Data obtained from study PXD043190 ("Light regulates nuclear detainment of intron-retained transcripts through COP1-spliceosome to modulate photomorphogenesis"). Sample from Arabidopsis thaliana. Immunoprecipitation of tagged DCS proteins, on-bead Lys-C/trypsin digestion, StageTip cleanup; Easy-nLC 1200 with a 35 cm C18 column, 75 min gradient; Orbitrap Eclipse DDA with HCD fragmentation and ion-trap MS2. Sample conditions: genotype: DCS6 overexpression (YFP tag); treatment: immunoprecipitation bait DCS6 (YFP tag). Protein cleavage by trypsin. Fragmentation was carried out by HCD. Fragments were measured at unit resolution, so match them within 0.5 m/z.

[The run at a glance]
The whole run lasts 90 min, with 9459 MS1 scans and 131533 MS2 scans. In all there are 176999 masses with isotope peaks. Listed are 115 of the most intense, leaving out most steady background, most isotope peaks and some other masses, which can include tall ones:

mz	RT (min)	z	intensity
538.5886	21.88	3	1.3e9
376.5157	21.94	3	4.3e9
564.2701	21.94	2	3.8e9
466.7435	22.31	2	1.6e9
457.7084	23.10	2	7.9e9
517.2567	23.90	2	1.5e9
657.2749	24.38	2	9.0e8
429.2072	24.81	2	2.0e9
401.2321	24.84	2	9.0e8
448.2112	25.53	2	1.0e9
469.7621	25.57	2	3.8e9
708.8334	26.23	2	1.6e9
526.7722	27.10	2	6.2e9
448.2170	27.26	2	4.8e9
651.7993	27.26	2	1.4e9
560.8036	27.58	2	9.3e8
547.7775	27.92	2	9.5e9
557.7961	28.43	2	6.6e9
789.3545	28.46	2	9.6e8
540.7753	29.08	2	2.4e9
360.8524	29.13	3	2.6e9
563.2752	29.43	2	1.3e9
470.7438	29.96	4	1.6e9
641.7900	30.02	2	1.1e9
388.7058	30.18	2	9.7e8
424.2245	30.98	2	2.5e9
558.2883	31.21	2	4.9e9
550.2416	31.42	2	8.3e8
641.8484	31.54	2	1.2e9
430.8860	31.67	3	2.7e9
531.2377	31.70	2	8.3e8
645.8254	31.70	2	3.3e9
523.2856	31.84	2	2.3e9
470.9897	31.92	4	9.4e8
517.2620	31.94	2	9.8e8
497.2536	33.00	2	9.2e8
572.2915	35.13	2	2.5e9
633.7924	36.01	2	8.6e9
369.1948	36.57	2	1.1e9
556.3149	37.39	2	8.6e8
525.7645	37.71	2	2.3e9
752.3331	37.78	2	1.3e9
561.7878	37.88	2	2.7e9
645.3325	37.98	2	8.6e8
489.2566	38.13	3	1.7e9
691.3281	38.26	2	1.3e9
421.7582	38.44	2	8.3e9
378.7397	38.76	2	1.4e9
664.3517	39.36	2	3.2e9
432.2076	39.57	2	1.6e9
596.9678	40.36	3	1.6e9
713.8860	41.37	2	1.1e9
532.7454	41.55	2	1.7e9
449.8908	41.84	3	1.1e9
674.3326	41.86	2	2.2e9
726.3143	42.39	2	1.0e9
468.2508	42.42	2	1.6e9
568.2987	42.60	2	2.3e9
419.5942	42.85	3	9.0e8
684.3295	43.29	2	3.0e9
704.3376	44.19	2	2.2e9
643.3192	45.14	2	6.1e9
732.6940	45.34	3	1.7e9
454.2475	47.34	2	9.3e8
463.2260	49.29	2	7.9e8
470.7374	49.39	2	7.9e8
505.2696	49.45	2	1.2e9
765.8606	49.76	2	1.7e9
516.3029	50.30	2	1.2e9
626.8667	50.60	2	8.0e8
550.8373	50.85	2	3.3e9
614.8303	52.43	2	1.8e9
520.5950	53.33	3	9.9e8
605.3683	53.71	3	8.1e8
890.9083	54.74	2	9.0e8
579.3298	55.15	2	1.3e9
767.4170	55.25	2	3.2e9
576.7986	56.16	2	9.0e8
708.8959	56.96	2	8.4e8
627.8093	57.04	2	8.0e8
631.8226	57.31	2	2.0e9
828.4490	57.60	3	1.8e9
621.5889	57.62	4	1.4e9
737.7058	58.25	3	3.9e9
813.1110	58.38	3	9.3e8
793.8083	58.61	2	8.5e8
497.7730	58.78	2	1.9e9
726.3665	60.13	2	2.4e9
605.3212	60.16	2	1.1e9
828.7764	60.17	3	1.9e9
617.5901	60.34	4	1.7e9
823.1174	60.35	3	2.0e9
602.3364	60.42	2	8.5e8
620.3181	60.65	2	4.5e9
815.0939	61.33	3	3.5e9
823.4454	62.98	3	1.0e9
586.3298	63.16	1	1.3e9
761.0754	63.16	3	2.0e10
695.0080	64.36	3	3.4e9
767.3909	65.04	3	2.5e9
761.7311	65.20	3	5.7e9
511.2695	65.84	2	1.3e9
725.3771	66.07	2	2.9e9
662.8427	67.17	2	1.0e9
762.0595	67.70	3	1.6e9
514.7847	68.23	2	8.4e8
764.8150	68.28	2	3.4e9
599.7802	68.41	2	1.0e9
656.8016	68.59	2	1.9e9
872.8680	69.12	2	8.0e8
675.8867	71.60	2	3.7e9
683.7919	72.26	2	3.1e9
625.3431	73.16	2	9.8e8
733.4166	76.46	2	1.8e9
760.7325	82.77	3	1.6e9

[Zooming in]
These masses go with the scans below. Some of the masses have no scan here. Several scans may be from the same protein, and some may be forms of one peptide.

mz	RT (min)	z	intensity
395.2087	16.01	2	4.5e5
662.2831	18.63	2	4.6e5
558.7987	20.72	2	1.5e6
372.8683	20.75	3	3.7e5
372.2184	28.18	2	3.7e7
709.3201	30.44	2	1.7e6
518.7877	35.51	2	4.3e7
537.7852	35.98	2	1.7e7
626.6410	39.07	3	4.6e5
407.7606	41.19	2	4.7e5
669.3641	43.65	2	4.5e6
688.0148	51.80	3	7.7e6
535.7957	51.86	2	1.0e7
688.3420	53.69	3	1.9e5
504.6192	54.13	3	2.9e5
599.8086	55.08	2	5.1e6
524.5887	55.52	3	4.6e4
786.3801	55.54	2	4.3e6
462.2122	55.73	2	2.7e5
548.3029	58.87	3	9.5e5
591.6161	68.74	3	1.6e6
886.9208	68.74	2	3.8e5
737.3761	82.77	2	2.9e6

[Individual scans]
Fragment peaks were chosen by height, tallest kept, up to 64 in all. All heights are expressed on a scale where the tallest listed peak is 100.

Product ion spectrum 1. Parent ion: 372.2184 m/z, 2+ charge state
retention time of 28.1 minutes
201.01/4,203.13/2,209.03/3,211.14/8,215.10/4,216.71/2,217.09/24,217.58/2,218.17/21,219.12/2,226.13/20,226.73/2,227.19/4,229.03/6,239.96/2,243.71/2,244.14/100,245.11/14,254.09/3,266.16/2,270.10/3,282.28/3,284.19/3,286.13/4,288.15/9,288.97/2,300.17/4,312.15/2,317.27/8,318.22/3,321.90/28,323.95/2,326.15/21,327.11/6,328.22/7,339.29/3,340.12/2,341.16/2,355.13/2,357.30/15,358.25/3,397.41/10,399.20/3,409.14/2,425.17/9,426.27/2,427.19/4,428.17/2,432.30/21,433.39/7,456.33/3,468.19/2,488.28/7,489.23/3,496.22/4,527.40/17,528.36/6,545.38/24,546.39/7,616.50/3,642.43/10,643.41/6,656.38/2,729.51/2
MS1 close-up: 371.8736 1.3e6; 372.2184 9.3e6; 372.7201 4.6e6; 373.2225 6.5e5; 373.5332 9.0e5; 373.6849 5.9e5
What each peak is: 244.14 y2 +PK; 357.30 y3 +L; 456.33 y4 +V; 527.40 y5 +A; 217.09 b2 +SE; 288.15 b3 +A; 226.13 y2-H2O; 339.29 y3-H2O; 270.10 b3-H2O; 358.25 y3 iso1; 528.36 y5 iso1
Call: SEAVLPK, good, 95%

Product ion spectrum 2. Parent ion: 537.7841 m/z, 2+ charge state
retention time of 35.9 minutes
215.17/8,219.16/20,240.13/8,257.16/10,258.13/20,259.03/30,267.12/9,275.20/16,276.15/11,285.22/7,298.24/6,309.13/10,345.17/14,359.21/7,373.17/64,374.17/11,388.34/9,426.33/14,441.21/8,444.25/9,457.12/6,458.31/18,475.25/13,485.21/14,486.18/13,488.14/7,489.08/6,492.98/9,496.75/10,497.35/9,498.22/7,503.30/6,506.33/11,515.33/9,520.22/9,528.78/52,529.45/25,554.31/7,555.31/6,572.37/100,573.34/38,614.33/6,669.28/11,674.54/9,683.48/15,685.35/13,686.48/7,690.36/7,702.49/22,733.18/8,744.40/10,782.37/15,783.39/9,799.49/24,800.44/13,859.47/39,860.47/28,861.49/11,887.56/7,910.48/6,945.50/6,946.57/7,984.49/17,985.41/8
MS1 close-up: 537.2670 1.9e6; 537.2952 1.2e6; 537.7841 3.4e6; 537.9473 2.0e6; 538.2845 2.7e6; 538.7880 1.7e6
What each peak is: 275.20 y2 +QK; 388.34 y3 +L; 475.25 y4 +S; 572.37 y5 +P; 685.35 y6 +L; 799.49 y7 +N; 946.57 y8 +M(+15.99); 276.15 b2 +QM(+15.99); 503.30 b4 +NL; 257.16 y2-H2O; 458.31 y4-NH3; 554.31 y5-H2O; 259.03 b2-NH3; 373.17 b3-NH3; 485.21 b4-H2O; 669.28 b6-H2O; 782.37 b7-H2O; 910.48 b8-H2O; 258.13 b2-H2O or y2-NH3; 528.78 p-H2O++; 374.17 b3-NH3 iso1; 573.34 y5 iso1; 686.48 y6 iso1
Call: QM(+15.99)NLPSLQK, firm, 99%

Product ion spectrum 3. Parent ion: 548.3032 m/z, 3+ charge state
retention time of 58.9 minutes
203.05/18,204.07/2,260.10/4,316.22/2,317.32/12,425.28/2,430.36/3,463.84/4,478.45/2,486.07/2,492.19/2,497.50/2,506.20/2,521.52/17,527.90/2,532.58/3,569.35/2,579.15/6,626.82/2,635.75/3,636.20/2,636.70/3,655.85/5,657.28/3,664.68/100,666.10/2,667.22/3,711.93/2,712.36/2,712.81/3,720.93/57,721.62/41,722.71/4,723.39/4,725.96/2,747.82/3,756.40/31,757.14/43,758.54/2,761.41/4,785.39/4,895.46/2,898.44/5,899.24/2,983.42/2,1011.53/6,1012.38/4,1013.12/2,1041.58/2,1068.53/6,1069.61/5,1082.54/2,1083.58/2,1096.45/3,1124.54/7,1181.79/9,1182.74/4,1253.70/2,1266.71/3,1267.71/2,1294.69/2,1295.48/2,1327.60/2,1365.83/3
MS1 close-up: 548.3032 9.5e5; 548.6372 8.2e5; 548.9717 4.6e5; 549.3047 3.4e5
What each peak is: 260.10 y2 +IK; 317.32 y3 +G; 430.36 y4 +I; 657.28 y6 +NL; 463.84 y8++ +RL; 1041.58 y9 +D; 521.52 y9++; 579.15 y10++ +D; 635.75 y11++ +N; 1327.60 y12 +G; 664.68 y12++; 720.93 y13++ +I; 756.40 y14++ +A; 203.05 b2 +MA; 1082.54 b10-H2O; 1083.58 b10-H2O iso1
Call: MAIGNDDRLNLIGIK, firm, 99%

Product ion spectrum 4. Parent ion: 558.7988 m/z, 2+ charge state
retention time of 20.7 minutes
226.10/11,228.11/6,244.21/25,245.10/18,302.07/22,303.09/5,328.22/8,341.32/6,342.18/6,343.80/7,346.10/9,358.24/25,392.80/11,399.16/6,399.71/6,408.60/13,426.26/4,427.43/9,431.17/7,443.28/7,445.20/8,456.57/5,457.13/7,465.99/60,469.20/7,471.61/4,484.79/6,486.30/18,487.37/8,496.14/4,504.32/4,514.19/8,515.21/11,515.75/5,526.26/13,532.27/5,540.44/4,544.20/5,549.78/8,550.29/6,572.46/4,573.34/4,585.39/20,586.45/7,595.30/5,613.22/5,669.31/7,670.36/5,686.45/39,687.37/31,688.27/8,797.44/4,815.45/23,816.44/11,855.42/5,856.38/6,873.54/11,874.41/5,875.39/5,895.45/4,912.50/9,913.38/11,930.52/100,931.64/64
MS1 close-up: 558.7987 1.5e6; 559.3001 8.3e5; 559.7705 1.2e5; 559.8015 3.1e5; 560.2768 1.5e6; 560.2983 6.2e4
What each peak is: 244.21 y2 +PK; 358.24 y3 +N; 486.30 y4 +K; 585.39 y5 +V; 686.45 y6 +T; 343.80 y6++; 815.45 y7 +E; 408.60 y7++; 930.52 y8 +D; 465.99 y8++; 302.07 b3 +SVD; 431.17 b4 +E; 532.27 b5 +T; 873.54 b8 +VKN; 226.10 y2-H2O; 797.44 y7-H2O; 912.50 y8-H2O; 514.19 b5-H2O; 613.22 b6-H2O; 855.42 b8-H2O; 856.38 b8-NH3; 515.21 y9++ or b5-NH3; 549.78 p-H2O++; 487.37 y4 iso1; 586.45 y5 iso1; 816.44 y7 iso1; 874.41 b8 iso1; 931.64 y8 iso1
Call: SVDETVKNPK, firm, 99%

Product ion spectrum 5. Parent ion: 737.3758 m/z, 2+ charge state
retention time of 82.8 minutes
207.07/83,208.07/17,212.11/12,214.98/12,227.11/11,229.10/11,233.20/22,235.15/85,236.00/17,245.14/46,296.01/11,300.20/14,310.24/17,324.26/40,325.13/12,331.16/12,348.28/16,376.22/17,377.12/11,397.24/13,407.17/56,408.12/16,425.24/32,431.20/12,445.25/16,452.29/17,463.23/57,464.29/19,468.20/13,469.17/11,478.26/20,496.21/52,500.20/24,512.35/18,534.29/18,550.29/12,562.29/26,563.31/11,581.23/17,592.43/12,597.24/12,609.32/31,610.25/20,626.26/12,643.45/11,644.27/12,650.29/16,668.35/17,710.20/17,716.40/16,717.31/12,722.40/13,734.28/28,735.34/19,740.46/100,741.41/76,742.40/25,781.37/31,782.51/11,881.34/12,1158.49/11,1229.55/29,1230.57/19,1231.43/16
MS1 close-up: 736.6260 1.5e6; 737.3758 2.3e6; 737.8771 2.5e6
What each peak is: 245.14 y2 +LL; 643.45 y6; 740.46 y7 +P; 235.15 b2 +SF; 348.28 b3 +L; 463.23 b4 +D; 562.29 b5 +V; 734.28 b7 +GD; 1158.49 b11; 1229.55 b12 +A; 227.11 y2-H2O; 722.40 y7-H2O; 445.25 b4-H2O; 716.40 b7-H2O; 207.07 a2; 534.29 a5; 464.29 b4 iso1; 563.31 b5 iso1; 1230.57 b12 iso1
Call: SFLDVGDPPETALL, firm, 99%

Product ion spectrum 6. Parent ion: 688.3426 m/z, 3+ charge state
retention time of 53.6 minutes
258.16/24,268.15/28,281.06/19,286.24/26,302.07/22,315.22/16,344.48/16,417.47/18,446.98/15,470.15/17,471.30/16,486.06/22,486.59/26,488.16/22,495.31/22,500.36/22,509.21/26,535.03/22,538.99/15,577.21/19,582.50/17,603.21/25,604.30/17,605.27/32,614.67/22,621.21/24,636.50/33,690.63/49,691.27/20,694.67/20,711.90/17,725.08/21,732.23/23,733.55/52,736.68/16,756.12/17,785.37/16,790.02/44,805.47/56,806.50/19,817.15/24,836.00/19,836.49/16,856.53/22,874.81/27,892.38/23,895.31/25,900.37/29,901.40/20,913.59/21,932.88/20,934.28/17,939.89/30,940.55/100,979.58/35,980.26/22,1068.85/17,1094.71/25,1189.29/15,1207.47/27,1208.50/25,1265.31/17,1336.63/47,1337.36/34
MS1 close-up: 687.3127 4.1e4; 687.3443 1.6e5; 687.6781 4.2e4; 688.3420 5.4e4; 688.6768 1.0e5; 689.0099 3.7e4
What each peak is: 417.47 y3 +IER; 603.21 y5 +DA; 690.63 y6 +S; 805.47 y7 +N(+0.98); 892.38 y8 +S; 446.98 y8++; 979.58 y9 +S; 1094.71 y10 +D; 1207.47 y11 +L; 1336.63 y12 +E; 939.89 y17++; 286.24 b3 +ALT; 856.53 b8; 806.50 y7 iso1; 1208.50 y11 iso1
Call: ALTAELKELDSSN(+0.98)SDAIER, good, 95%

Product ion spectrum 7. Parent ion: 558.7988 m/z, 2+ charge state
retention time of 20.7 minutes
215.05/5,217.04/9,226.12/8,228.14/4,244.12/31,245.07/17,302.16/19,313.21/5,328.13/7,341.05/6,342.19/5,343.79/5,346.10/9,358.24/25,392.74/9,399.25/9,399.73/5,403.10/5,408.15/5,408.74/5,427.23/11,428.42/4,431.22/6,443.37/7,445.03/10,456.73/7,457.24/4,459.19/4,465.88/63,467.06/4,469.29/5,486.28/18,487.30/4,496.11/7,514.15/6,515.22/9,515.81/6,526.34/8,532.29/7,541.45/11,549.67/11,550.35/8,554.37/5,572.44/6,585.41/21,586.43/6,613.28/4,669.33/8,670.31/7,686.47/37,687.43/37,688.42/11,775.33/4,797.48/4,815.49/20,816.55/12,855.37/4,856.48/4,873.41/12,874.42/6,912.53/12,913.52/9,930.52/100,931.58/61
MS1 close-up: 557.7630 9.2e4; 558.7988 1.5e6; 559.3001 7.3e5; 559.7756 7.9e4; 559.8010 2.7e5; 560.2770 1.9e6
The same precursor as scan 4 and at about the same time. The peaks in common include that scan's y3, y4, y5, y6, y6++, y7, y8 and y8++.
What each peak is: 244.12 y2 +PK; 358.24 y3 +N; 486.28 y4 +K; 585.41 y5 +V; 686.47 y6 +T; 343.79 y6++; 815.49 y7 +E; 930.52 y8 +D; 465.88 y8++; 302.16 b3 +SVD; 431.22 b4 +E; 532.29 b5 +T; 873.41 b8 +VKN; 226.12 y2-H2O; 469.29 y4-NH3; 669.33 y6-NH3; 797.48 y7-H2O; 399.25 y7-H2O++; 912.53 y8-H2O; 514.15 b5-H2O; 613.28 b6-H2O; 855.37 b8-H2O; 856.48 b8-NH3; 515.22 y9++ or b5-NH3; 549.67 p-H2O++; 487.30 y4 iso1; 586.43 y5 iso1; 816.55 y7 iso1; 874.42 b8 iso1; 931.58 y8 iso1
Call: SVDETVKNPK, firm, 99%

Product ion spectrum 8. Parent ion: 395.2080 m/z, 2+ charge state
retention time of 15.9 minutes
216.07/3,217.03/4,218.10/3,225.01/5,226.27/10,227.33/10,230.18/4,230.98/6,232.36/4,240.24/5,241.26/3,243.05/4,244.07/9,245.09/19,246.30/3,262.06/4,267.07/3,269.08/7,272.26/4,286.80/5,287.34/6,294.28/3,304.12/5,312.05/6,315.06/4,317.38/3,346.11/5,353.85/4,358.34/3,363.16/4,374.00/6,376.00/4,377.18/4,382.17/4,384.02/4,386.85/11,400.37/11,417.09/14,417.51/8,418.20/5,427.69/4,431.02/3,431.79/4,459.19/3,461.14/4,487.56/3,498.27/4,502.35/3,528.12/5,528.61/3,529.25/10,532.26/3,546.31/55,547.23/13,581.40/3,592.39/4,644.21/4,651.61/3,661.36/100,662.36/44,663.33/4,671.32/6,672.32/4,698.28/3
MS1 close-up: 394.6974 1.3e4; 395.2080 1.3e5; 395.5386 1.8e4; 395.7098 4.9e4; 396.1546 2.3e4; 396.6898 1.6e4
What each peak is: 417.09 y4; 546.31 y5 +E; 661.36 y6 +D; 244.07 b2 +KD; 400.37 y4-NH3; 529.25 y5-NH3; 226.27 b2-H2O; 547.23 y5 iso1; 662.36 y6 iso1
Call: KDENVGK, speculative, 30%; alternatively KDGASSPK, speculative, 30%; alternatively another sequence or form, tentative, 40%
Different peptides fit this precursor.

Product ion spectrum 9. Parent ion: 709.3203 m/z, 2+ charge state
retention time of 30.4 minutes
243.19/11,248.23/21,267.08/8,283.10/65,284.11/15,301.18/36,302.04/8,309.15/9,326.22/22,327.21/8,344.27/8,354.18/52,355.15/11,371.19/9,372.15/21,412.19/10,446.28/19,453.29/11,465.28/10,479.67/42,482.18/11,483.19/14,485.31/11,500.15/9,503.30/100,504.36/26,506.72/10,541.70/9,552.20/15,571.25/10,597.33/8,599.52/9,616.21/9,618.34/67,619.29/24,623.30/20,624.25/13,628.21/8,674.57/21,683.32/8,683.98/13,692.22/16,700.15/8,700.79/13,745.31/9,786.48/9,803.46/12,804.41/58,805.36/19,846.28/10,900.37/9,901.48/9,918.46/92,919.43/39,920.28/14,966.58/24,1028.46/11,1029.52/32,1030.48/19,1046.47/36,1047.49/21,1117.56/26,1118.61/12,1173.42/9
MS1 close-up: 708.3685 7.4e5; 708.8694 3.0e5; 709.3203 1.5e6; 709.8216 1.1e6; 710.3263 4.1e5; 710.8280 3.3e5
What each peak is: 248.23 y2 +TK; 446.28 y4 +PT; 503.30 y5 +G; 618.34 y6 +D; 804.41 y7 +W; 918.46 y8 +N; 1046.47 y9 +Q; 1117.56 y10 +A; 301.18 b3 +EGN; 372.15 b4 +A; 500.15 b5 +Q; 485.31 y5-H2O; 1028.46 y9-H2O; 1029.52 y9-NH3; 283.10 b3-H2O; 354.18 b4-H2O; 482.18 b5-H2O; 483.19 b5-NH3; 597.33 b6-NH3; 344.27 a4; 504.36 y5 iso1; 619.29 y6 iso1; 805.36 y7 iso1; 919.43 y8 iso1; 1030.48 y9-NH3 iso1; 1047.49 y9 iso1; 1118.61 y10 iso1
Call: EGNAQNWDGPTTK, firm, 99%

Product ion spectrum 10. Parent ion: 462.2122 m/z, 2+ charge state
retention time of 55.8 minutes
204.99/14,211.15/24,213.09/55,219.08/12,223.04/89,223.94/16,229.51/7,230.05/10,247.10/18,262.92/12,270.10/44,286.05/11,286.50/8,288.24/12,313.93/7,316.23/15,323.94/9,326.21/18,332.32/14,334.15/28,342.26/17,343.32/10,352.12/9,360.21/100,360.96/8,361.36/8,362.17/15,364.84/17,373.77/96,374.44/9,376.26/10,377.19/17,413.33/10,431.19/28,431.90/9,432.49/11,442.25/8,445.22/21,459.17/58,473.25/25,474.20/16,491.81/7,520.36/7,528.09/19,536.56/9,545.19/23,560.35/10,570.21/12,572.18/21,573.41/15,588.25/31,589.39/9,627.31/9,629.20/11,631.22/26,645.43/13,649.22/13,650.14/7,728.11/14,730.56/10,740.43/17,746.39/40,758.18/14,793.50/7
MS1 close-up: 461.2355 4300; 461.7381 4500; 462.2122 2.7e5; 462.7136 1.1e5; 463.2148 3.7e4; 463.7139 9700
What each peak is: 223.04 y2 +GM(+15.99); 352.12 y3 +E; 211.15 b2 +IP; 326.21 b3 +D; 473.25 b4 +F; 334.15 y3-H2O
Call: IPDFVEGM(+15.99), good, 85%; alternatively another sequence or form, speculative, 15%

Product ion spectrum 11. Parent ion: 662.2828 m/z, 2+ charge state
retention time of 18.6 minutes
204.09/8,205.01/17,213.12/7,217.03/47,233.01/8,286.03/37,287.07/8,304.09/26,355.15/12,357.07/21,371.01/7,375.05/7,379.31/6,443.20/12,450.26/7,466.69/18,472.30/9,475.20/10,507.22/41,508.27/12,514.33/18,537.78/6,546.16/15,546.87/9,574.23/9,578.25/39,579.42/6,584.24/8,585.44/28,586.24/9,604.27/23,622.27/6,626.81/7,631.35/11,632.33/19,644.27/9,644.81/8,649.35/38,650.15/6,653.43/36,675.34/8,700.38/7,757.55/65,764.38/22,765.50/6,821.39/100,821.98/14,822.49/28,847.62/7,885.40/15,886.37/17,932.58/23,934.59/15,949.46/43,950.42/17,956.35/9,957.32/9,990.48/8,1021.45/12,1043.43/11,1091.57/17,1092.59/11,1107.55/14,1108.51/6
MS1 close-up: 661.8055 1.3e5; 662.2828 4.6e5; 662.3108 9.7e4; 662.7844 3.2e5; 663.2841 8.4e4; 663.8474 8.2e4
What each peak is: 379.31 y3 +M(+15.99)GR; 450.26 y4 +A; 507.22 y5 +G; 578.25 y6 +A; 649.35 y7 +A; 764.38 y8 +D; 821.39 y9 +G; 949.46 y10 +Q; 1107.55 y12 +SA; 217.03 b2 +SE; 304.09 b3 +S; 375.05 b4 +A; 675.34 b7 +QGD; 631.35 y7-H2O; 632.33 y7-NH3; 286.03 b3-H2O; 357.07 b4-H2O; 475.20 a5 or y10++; 653.43 p-H2O++; 508.27 y5 iso1; 579.42 y6 iso1; 765.50 y8 iso1; 950.42 y10 iso1; 1108.51 y12 iso1
Call: SESAQGDAAGAM(+15.99)GR, firm, 99%

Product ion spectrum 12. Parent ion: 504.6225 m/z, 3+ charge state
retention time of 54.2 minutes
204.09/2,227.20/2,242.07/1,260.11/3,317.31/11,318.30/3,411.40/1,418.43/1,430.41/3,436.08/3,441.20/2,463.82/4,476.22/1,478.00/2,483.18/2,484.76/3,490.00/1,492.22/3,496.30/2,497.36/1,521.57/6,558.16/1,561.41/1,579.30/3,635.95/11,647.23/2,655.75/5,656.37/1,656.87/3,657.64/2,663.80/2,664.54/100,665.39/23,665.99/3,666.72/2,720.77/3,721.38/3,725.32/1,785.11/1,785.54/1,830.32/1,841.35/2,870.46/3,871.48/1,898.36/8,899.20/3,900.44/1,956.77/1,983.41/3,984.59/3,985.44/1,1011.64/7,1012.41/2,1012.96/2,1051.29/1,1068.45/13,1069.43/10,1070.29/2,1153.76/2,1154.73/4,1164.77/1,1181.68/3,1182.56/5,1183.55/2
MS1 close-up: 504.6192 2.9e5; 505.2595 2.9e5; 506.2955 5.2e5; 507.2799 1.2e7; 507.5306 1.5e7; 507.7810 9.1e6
Compared with scan 3, the neutral mass is about 131.04 Da lighter. Recurring here: scan 3's y2, y3, y4, y8++, y9++, y10++, y11++ and y12++.
What each peak is: 260.11 y2 +IK; 317.31 y3 +G; 430.41 y4 +I; 463.82 y8++; 521.57 y9++ +D; 579.30 y10++ +D; 635.95 y11++ +N; 664.54 y12++ +G
Call: AIGNDDRLNLIGIK, firm, 99%

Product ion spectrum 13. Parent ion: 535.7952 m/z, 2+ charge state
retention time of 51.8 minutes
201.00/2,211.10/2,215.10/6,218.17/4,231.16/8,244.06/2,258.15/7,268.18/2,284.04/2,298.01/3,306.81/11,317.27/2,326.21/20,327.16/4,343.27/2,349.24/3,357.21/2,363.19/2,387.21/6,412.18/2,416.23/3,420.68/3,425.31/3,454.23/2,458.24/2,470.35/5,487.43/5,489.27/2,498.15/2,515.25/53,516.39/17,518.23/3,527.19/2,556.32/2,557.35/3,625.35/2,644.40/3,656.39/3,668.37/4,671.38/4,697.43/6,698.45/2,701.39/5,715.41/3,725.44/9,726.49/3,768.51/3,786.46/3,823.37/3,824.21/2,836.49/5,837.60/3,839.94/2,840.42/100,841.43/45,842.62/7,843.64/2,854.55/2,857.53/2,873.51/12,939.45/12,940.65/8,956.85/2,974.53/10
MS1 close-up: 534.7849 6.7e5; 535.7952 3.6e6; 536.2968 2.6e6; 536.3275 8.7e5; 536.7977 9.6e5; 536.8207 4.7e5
What each peak is: 231.16 y2 +VL; 258.15 b2 +RT; 387.21 b3 +E; 515.25 b4 +Q; 306.81 b5++ +P; 725.44 b6 +L; 840.42 b7 +D; 939.45 b8 +V; 498.15 b4-NH3; 823.37 b7-NH3; 697.43 a6; 516.39 b4 iso1; 726.49 b6 iso1; 841.43 b7 iso1
Call: RTEQPLDVL, firm, 99%

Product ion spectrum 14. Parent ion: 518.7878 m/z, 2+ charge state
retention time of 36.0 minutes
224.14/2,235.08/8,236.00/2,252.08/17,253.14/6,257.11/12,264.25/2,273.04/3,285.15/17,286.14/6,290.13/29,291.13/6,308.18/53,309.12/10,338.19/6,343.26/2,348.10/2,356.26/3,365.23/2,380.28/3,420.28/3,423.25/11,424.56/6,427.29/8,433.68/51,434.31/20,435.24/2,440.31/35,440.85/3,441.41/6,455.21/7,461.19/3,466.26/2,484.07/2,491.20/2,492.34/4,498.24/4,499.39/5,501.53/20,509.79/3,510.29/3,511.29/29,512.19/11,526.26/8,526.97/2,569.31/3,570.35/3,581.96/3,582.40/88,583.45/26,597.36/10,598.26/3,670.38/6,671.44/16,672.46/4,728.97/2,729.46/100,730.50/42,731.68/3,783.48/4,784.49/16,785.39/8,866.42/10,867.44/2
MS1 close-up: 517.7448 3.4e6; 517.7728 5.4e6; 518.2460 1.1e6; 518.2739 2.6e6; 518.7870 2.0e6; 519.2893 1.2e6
What each peak is: none made
Call: no reliable match

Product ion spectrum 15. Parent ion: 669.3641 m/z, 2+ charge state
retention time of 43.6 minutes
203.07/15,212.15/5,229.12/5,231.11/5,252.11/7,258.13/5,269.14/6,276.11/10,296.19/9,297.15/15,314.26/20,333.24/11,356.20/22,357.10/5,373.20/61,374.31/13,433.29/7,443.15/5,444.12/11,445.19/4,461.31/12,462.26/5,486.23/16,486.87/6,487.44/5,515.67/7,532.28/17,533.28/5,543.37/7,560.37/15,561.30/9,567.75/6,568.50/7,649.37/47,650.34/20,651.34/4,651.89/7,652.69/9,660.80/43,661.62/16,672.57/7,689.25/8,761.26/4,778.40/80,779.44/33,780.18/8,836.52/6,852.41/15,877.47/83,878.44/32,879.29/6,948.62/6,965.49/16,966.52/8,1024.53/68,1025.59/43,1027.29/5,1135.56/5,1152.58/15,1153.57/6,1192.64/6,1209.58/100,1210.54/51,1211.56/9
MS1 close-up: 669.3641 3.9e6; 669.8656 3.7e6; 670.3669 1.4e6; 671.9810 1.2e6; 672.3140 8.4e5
What each peak is: 276.11 y2 +TR; 373.20 y3 +P; 486.23 y4 +I; 649.37 y5 +Y; 778.40 y6 +E; 877.47 y7 +V; 1024.53 y8 +F; 1152.58 y9 +Q; 1209.58 y10 +G; 314.26 b3 +KGQ; 461.31 b4 +F; 560.37 b5 +V; 689.25 b6 +E; 852.41 b7 +Y; 965.49 b8 +I; 258.13 y2-H2O; 356.20 y3-NH3; 567.75 y9-H2O++; 1192.64 y10-NH3; 296.19 b3-H2O; 297.15 b3-NH3; 443.15 b4-H2O; 444.12 b4-NH3; 543.37 b5-NH3; 433.29 a4; 532.28 a5 or b9++; 660.80 p-H2O++; 357.10 y3-NH3 iso1; 374.31 y3 iso1; 650.34 y5 iso1; 779.44 y6 iso1; 878.44 y7 iso1; 966.52 b8 iso1; 1025.59 y8 iso1; 1153.57 y9 iso1; 1210.54 y10 iso1
Call: KGQFVEYIPTR, firm, 99%

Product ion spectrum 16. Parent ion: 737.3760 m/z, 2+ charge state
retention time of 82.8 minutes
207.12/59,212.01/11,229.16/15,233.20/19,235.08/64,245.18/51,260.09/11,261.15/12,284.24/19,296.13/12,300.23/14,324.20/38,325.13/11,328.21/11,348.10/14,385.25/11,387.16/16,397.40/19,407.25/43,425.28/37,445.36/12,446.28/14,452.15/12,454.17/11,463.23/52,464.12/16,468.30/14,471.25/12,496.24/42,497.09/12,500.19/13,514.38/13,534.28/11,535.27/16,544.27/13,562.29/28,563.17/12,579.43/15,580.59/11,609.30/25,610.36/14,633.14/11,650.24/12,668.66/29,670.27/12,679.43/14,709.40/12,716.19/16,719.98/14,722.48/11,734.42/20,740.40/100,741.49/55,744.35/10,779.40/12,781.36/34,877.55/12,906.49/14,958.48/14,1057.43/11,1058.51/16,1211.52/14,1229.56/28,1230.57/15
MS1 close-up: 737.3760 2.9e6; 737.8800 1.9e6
Same precursor as scan 5 and at about the same time. Recurring here: scan 5's b2, b3, b4, b5, b7, b12, y2 and y7.
What each peak is: 245.18 y2 +LL; 740.40 y7; 235.08 b2 +SF; 348.10 b3 +L; 463.23 b4 +D; 562.29 b5 +V; 734.42 b7 +GD; 1057.43 b10 +PPE; 1229.56 b12 +TA; 544.27 b5-H2O; 1211.52 b12-H2O; 207.12 a2; 534.28 a5; 464.12 b4 iso1; 563.17 b5 iso1; 741.49 y7 iso1; 1230.57 b12 iso1
Call: SFLDVGDPPETALL, firm, 99%

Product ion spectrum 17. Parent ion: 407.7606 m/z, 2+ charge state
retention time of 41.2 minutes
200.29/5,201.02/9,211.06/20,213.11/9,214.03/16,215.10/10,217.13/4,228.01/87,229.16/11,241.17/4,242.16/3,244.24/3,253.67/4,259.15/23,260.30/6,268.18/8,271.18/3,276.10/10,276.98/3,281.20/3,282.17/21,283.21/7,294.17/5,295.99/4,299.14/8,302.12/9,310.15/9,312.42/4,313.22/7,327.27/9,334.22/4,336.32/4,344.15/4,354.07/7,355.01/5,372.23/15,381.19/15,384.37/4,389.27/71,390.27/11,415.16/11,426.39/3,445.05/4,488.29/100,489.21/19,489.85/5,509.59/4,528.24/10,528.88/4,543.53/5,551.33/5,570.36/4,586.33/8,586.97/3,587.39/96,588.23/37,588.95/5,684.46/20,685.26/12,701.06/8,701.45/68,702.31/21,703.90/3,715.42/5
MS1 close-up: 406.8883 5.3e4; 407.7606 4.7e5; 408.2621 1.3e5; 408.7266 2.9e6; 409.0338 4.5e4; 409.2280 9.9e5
What each peak is: 276.10 y2 +TR; 389.27 y3 +L; 488.29 y4 +V; 587.39 y5 +V; 701.45 y6 +N; 228.01 b2 +LN; 327.27 b3 +V; 426.39 b4 +V; 259.15 y2-NH3; 372.23 y3-NH3; 570.36 y5-NH3; 211.06 b2-NH3; 310.15 b3-NH3; 299.14 a3; 390.27 y3 iso1; 489.21 y4 iso1; 588.23 y5 iso1; 702.31 y6 iso1
Call: LNVVLTR, firm, 99%

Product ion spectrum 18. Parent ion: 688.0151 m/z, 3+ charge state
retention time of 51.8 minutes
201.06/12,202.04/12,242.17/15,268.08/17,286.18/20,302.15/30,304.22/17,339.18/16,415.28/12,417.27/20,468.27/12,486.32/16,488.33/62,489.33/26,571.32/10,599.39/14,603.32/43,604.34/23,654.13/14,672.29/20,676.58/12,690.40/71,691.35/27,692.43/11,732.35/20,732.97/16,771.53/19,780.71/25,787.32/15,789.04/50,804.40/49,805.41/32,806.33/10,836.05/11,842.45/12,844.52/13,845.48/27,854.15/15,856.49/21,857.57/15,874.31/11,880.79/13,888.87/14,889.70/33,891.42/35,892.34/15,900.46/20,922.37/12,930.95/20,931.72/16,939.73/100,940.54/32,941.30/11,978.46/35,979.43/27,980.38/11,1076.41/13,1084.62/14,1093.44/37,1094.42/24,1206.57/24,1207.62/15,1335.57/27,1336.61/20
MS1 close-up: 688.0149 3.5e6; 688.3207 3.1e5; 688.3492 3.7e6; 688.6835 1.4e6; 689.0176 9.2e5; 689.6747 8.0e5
Against scan 6, this peptide measures about 0.98 Da lighter. Shared peaks include scan 6's b3, b8, y3, y5, y6 and y17++.
What each peak is: 304.22 y2 +ER; 417.27 y3 +I; 488.33 y4 +A; 603.32 y5 +D; 302.15 y5++; 690.40 y6 +S; 804.40 y7 +N; 891.42 y8 +S; 978.46 y9 +S; 1093.44 y10 +D; 1206.57 y11 +L; 1335.57 y12 +E; 732.35 y13++ +K; 789.04 y14++ +L; 888.87 y16++ +AE; 939.73 y17++ +T; 286.18 b3 +ALT; 486.32 b5 +AE; 599.39 b6 +L; 856.49 b8 +KE; 1084.62 b10 +LD; 844.52 y15-H2O++; 268.08 b3-H2O; 339.18 b4-H2O; 468.27 b5-H2O; 571.32 a6; 489.33 y4 iso1; 604.34 y5 iso1; 691.35 y6 iso1; 805.41 y7 iso1; 892.34 y8 iso1; 979.43 y9 iso1; 1094.42 y10 iso1; 1207.62 y11 iso1; 1336.61 y12 iso1
Call: ALTAELKELDSSNSDAIER, firm, 99%

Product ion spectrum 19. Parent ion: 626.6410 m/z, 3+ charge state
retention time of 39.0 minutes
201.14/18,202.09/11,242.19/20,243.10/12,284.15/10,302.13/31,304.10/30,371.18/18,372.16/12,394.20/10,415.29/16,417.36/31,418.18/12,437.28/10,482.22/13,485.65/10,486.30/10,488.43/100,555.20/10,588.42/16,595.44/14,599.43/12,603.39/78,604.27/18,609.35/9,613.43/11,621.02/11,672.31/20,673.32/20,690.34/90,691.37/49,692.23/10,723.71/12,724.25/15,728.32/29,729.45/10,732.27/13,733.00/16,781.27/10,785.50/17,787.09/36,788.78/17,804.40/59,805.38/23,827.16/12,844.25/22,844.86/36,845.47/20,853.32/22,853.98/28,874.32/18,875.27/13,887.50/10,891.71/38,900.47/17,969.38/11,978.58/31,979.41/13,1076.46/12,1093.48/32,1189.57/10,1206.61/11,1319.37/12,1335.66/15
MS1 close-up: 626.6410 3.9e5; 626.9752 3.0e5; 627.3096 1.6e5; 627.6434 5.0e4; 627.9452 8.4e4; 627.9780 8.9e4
Relative to scan 18, this peptide measures about 184.12 Da lighter. The peaks in common include that scan's y7, y8, y9, y10, y11, y12, y13++ and y14++. Moved by the same mass: that scan's b5 to 302.13 (b3 here), b6 to 415.29 (b4 here), b10 to 900.47 (b8 here).
What each peak is: 304.10 y2 +ER; 417.36 y3 +I; 488.43 y4 +A; 603.39 y5 +D; 690.34 y6 +S; 804.40 y7 +N; 891.71 y8 +S; 978.58 y9 +S; 1093.48 y10 +D; 1206.61 y11 +L; 1335.66 y12 +E; 732.27 y13++ +K; 788.78 y14++ +L; 853.32 y15++ +E; 302.13 b3 +TAE; 415.29 b4 +L; 785.50 b7 +KEL; 900.47 b8 +D; 284.15 b3-H2O; 672.31 b6 or y6-H2O; 621.02 p-H2O+++; 418.18 y3 iso1; 604.27 y5 iso1; 691.37 y6 iso1; 805.38 y7 iso1; 979.41 y9 iso1
Call: TAELKELDSSNSDAIER, firm, 99%

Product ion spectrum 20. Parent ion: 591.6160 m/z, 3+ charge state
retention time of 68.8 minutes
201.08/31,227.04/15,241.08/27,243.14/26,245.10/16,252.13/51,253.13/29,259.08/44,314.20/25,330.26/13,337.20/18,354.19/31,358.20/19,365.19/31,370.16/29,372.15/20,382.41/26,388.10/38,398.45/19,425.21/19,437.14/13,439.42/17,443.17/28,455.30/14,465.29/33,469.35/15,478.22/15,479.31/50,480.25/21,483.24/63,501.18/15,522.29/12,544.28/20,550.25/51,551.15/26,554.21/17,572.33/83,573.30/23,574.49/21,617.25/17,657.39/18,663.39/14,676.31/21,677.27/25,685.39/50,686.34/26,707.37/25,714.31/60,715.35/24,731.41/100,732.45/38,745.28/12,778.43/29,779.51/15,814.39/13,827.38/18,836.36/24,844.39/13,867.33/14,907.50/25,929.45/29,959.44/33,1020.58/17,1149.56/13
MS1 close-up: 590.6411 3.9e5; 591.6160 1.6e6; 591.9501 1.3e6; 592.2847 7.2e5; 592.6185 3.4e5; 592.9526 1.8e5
What each peak is: 253.13 y2 +AY; 617.25 y5 +HLN; 731.41 y7 +GG; 844.39 y8 +I; 959.44 y9 +D; 314.20 b3 +ALE; 443.17 b4 +E; 572.33 b5 +E; 685.39 b6 +I; 814.39 b7 +E; 929.45 b8 +D; 465.29 b8++; 550.25 b10++ +IG; 714.31 y7-NH3; 425.21 b4-H2O; 573.30 b5 iso1; 686.34 b6 iso1; 715.35 y7-NH3 iso1; 732.45 y7 iso1
Call: ALEEEIEDIGGHLNAY, firm, 99%

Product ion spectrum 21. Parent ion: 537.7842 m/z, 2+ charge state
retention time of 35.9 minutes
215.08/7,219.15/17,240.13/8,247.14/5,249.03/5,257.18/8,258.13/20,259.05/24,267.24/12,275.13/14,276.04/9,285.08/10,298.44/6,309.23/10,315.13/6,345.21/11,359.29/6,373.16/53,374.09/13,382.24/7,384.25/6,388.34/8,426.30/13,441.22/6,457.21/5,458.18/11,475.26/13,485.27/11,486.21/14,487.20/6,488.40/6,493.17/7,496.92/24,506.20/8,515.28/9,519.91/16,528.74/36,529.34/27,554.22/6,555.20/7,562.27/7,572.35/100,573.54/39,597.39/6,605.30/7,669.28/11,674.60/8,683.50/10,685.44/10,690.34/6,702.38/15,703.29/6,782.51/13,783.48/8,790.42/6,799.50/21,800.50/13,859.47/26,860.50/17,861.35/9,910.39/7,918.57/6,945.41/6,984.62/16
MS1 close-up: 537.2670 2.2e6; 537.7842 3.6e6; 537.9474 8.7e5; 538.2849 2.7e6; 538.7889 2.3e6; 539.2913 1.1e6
Same precursor as scan 2 and at about the same time. The peaks in common include scan 2's y2, y3, y4, y5, y6 and y7.
What each peak is: 275.13 y2 +QK; 388.34 y3 +L; 475.26 y4 +S; 572.35 y5 +P; 685.44 y6 +L; 799.50 y7 +N; 257.18 y2-H2O; 457.21 y4-H2O; 259.05 b2-NH3; 373.16 b3-NH3; 485.27 b4-H2O; 486.21 b4-NH3; 669.28 b6-H2O; 910.39 b8-H2O; 258.13 b2-H2O or y2-NH3; 782.51 y7-NH3 or b7-H2O; 528.74 p-H2O++; 374.09 b3-NH3 iso1; 573.54 y5 iso1
Call: QM(+15.99)NLPSLQK, firm, 99%

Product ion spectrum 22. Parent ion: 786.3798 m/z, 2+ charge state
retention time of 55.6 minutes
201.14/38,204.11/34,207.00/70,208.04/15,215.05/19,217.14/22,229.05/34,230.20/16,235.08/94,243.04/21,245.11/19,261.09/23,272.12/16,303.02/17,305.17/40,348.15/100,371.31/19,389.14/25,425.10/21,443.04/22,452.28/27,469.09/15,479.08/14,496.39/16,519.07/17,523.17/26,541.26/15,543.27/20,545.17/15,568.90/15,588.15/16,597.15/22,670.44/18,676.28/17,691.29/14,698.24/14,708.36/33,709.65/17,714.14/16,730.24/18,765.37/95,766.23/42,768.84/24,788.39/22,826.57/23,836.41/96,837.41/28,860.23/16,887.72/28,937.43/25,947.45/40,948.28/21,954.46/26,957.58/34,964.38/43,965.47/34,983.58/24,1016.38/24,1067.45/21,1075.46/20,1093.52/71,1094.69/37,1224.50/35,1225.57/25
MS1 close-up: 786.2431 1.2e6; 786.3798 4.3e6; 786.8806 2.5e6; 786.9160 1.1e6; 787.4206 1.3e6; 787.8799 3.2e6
What each peak is: 204.11 y2 +GK; 305.17 y3 +T; 452.28 y4 +F; 523.17 y5 +A; 708.36 y7 +GQ; 765.37 y8 +G; 836.41 y9 +A; 964.38 y10 +Q; 1093.52 y11 +E; 1224.50 y12 +M; 235.08 b2 +SF; 348.15 b3 +L; 479.08 b4 +M; 691.29 y7-NH3; 947.45 y10-NH3; 1075.46 y11-H2O; 217.14 b2-H2O; 207.00 a2; 766.23 y8 iso1; 837.41 y9 iso1; 948.28 y10-NH3 iso1; 965.47 y10 iso1; 1094.69 y11 iso1; 1225.57 y12 iso1
Call: SFLMEQAGGQAFTGK, firm, 99%

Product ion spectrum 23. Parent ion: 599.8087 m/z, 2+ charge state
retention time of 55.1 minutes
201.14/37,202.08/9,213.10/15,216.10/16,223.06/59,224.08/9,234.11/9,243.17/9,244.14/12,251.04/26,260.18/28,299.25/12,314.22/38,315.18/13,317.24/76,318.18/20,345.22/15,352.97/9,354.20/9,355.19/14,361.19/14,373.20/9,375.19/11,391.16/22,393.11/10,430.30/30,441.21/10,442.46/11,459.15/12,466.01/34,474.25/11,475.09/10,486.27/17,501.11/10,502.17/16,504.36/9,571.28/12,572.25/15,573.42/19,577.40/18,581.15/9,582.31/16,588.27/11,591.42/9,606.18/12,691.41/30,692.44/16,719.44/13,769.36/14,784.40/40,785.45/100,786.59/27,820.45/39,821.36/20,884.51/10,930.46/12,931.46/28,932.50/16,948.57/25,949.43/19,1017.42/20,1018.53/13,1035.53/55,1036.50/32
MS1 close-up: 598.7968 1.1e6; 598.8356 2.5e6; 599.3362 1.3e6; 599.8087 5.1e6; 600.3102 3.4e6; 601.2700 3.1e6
What each peak is: 260.18 y2 +KL; 317.24 y3 +G; 430.30 y4 +I; 577.40 y5 +F; 691.41 y6 +N; 820.45 y7 +E; 948.57 y8 +Q; 1035.53 y9 +S; 251.04 b2 +YS; 769.36 b6; 243.17 y2-NH3; 299.25 y3-H2O; 930.46 y8-H2O; 931.46 y8-NH3; 361.19 b3-H2O; 223.06 a2; 692.44 y6 iso1; 821.36 y7 iso1; 932.50 y8-NH3 iso1; 949.43 y8 iso1; 1036.50 y9 iso1
Call: YSQENFIGKL, firm, 99%

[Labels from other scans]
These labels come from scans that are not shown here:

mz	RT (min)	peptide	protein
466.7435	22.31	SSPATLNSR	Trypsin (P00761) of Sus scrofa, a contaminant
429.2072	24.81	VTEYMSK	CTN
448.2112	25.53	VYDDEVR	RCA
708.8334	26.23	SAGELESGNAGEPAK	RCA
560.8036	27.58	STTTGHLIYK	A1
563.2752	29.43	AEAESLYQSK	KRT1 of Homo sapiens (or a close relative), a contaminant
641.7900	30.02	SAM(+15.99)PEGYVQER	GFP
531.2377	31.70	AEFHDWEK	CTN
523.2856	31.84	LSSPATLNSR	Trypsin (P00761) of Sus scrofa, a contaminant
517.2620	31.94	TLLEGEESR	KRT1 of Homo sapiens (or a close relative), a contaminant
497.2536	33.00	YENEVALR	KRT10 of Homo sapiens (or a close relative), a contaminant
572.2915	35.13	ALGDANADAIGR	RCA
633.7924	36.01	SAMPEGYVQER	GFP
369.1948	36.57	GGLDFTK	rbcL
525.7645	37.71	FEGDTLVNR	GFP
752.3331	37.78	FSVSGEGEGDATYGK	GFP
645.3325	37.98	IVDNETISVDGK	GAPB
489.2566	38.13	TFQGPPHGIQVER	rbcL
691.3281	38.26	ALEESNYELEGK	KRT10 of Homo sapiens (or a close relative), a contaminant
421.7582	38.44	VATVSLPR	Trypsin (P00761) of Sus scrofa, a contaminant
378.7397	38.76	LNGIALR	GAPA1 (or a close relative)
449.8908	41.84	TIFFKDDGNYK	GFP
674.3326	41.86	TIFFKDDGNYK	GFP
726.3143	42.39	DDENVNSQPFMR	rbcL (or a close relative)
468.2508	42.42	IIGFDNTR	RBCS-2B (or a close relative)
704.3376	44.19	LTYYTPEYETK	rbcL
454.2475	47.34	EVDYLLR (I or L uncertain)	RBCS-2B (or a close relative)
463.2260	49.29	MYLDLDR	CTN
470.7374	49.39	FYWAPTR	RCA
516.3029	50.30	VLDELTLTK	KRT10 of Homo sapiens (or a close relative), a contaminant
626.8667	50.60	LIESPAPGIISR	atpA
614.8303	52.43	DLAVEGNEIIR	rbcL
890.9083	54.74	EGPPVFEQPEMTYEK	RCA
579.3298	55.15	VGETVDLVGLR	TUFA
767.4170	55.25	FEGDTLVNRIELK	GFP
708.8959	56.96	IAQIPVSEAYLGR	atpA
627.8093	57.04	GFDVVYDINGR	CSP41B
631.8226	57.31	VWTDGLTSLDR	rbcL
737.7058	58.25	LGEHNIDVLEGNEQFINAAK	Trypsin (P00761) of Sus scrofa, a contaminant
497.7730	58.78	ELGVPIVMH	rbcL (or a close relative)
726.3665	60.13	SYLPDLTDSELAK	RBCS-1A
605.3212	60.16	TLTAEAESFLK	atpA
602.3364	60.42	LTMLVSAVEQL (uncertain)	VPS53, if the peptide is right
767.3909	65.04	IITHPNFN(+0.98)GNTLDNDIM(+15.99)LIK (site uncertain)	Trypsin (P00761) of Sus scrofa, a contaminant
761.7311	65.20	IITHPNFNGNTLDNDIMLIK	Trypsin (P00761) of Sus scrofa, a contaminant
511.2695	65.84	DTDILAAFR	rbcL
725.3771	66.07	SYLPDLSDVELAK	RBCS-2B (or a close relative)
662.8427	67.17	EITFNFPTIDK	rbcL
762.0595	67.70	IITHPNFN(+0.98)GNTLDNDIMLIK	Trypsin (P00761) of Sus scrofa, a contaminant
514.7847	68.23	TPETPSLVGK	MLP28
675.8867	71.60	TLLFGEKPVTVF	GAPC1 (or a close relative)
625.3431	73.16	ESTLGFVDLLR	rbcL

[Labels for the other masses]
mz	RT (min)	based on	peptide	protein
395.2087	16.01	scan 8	KDENVGK (only a guess)	-
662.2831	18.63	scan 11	SESAQGDAAGAM(+15.99)GR	CCT7
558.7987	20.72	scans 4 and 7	SVDETVKNPK	CCT7
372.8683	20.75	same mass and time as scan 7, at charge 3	SVDETVKNPK	CCT7
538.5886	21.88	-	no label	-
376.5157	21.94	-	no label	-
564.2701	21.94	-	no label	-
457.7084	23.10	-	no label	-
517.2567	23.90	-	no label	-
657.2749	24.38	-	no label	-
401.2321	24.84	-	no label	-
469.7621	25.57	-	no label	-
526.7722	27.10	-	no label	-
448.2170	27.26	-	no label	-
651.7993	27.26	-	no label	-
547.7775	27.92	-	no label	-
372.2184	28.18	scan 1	SEAVLPK	CRRSP55
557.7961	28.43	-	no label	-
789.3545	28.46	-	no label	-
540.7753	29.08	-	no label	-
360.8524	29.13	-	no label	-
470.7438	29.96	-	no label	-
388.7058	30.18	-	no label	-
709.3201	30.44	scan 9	EGNAQNWDGPTTK	CYFBP
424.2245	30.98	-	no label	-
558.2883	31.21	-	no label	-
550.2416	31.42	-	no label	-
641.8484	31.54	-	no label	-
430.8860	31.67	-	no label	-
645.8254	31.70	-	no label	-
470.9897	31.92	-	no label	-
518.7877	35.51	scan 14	no label	-
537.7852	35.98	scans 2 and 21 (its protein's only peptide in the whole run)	QM(+15.99)NLPSLQK	VPS2.1 (rests on one peptide)
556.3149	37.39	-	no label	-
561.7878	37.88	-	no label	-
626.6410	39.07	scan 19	TAELKELDSSNSDAIER	BCA4
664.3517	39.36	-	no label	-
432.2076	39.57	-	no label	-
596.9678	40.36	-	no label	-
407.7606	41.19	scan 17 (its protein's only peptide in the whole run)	LNVVLTR	THY-1 (rests on one peptide)
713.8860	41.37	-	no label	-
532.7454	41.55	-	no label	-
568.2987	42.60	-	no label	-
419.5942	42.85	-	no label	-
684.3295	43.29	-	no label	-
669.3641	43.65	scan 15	KGQFVEYIPTR	DIM
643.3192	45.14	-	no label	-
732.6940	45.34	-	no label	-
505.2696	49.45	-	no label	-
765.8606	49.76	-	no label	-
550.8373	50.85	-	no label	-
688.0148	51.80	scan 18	ALTAELKELDSSNSDAIER	BCA4
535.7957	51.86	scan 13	RTEQPLDVL	PORC
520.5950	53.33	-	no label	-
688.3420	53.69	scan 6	ALTAELKELDSSN(+0.98)SDAIER	BCA4
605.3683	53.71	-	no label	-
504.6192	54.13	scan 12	AIGNDDRLNLIGIK	CCT7
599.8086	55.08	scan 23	YSQENFIGKL	CRRSP55
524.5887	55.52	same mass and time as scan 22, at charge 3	SFLMEQAGGQAFTGK	CYFBP
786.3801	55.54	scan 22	SFLMEQAGGQAFTGK	CYFBP
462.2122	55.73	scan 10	IPDFVEGM(+15.99)	DIM
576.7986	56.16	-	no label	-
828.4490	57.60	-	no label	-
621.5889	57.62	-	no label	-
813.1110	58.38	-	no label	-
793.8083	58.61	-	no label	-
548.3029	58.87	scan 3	MAIGNDDRLNLIGIK	CCT7
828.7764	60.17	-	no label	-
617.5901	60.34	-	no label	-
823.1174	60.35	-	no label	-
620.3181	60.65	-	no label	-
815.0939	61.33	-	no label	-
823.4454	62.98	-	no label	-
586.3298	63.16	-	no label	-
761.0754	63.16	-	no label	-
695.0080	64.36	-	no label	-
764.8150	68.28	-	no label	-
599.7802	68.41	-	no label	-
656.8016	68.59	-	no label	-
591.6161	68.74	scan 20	ALEEEIEDIGGHLNAY	MPPbeta
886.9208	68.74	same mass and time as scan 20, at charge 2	ALEEEIEDIGGHLNAY	MPPbeta
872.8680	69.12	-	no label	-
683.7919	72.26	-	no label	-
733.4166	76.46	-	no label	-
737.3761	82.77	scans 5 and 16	SFLDVGDPPETALL	FTSHI5
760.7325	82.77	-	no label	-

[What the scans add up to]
- Scans 1 and 23: 2 peptides of Cysteine-rich repeat secretory protein 55 (CRRSP55, Q9LV60). These scans cover residues 121-130 and 165-171 of its 263 residues.
- Scans 3, 4, 7, 11 and 12: 4 peptides of T-complex protein 1 subunit eta (CCT7, Q9SF16). These scans cover residues 187-201 and 521-544 of its 557 residues.
- Scans 6, 18 and 19: 2 peptides of Beta carbonic anhydrase 4 (BCA4, Q94CE4). These scans cover residues 55-73 of its 280 residues.
- Scans 9 and 22: 2 peptides of Fructose-1,6-bisphosphatase, cytosolic (CYFBP, Q9MA79). These scans cover residues 216-228 and 288-302 of its 341 residues.
- Scans 10 and 15: 2 peptides of Delta(24)-sterol reductase (DIM, Q39085). These scans cover residues 268-275 and 323-333 of its 561 residues.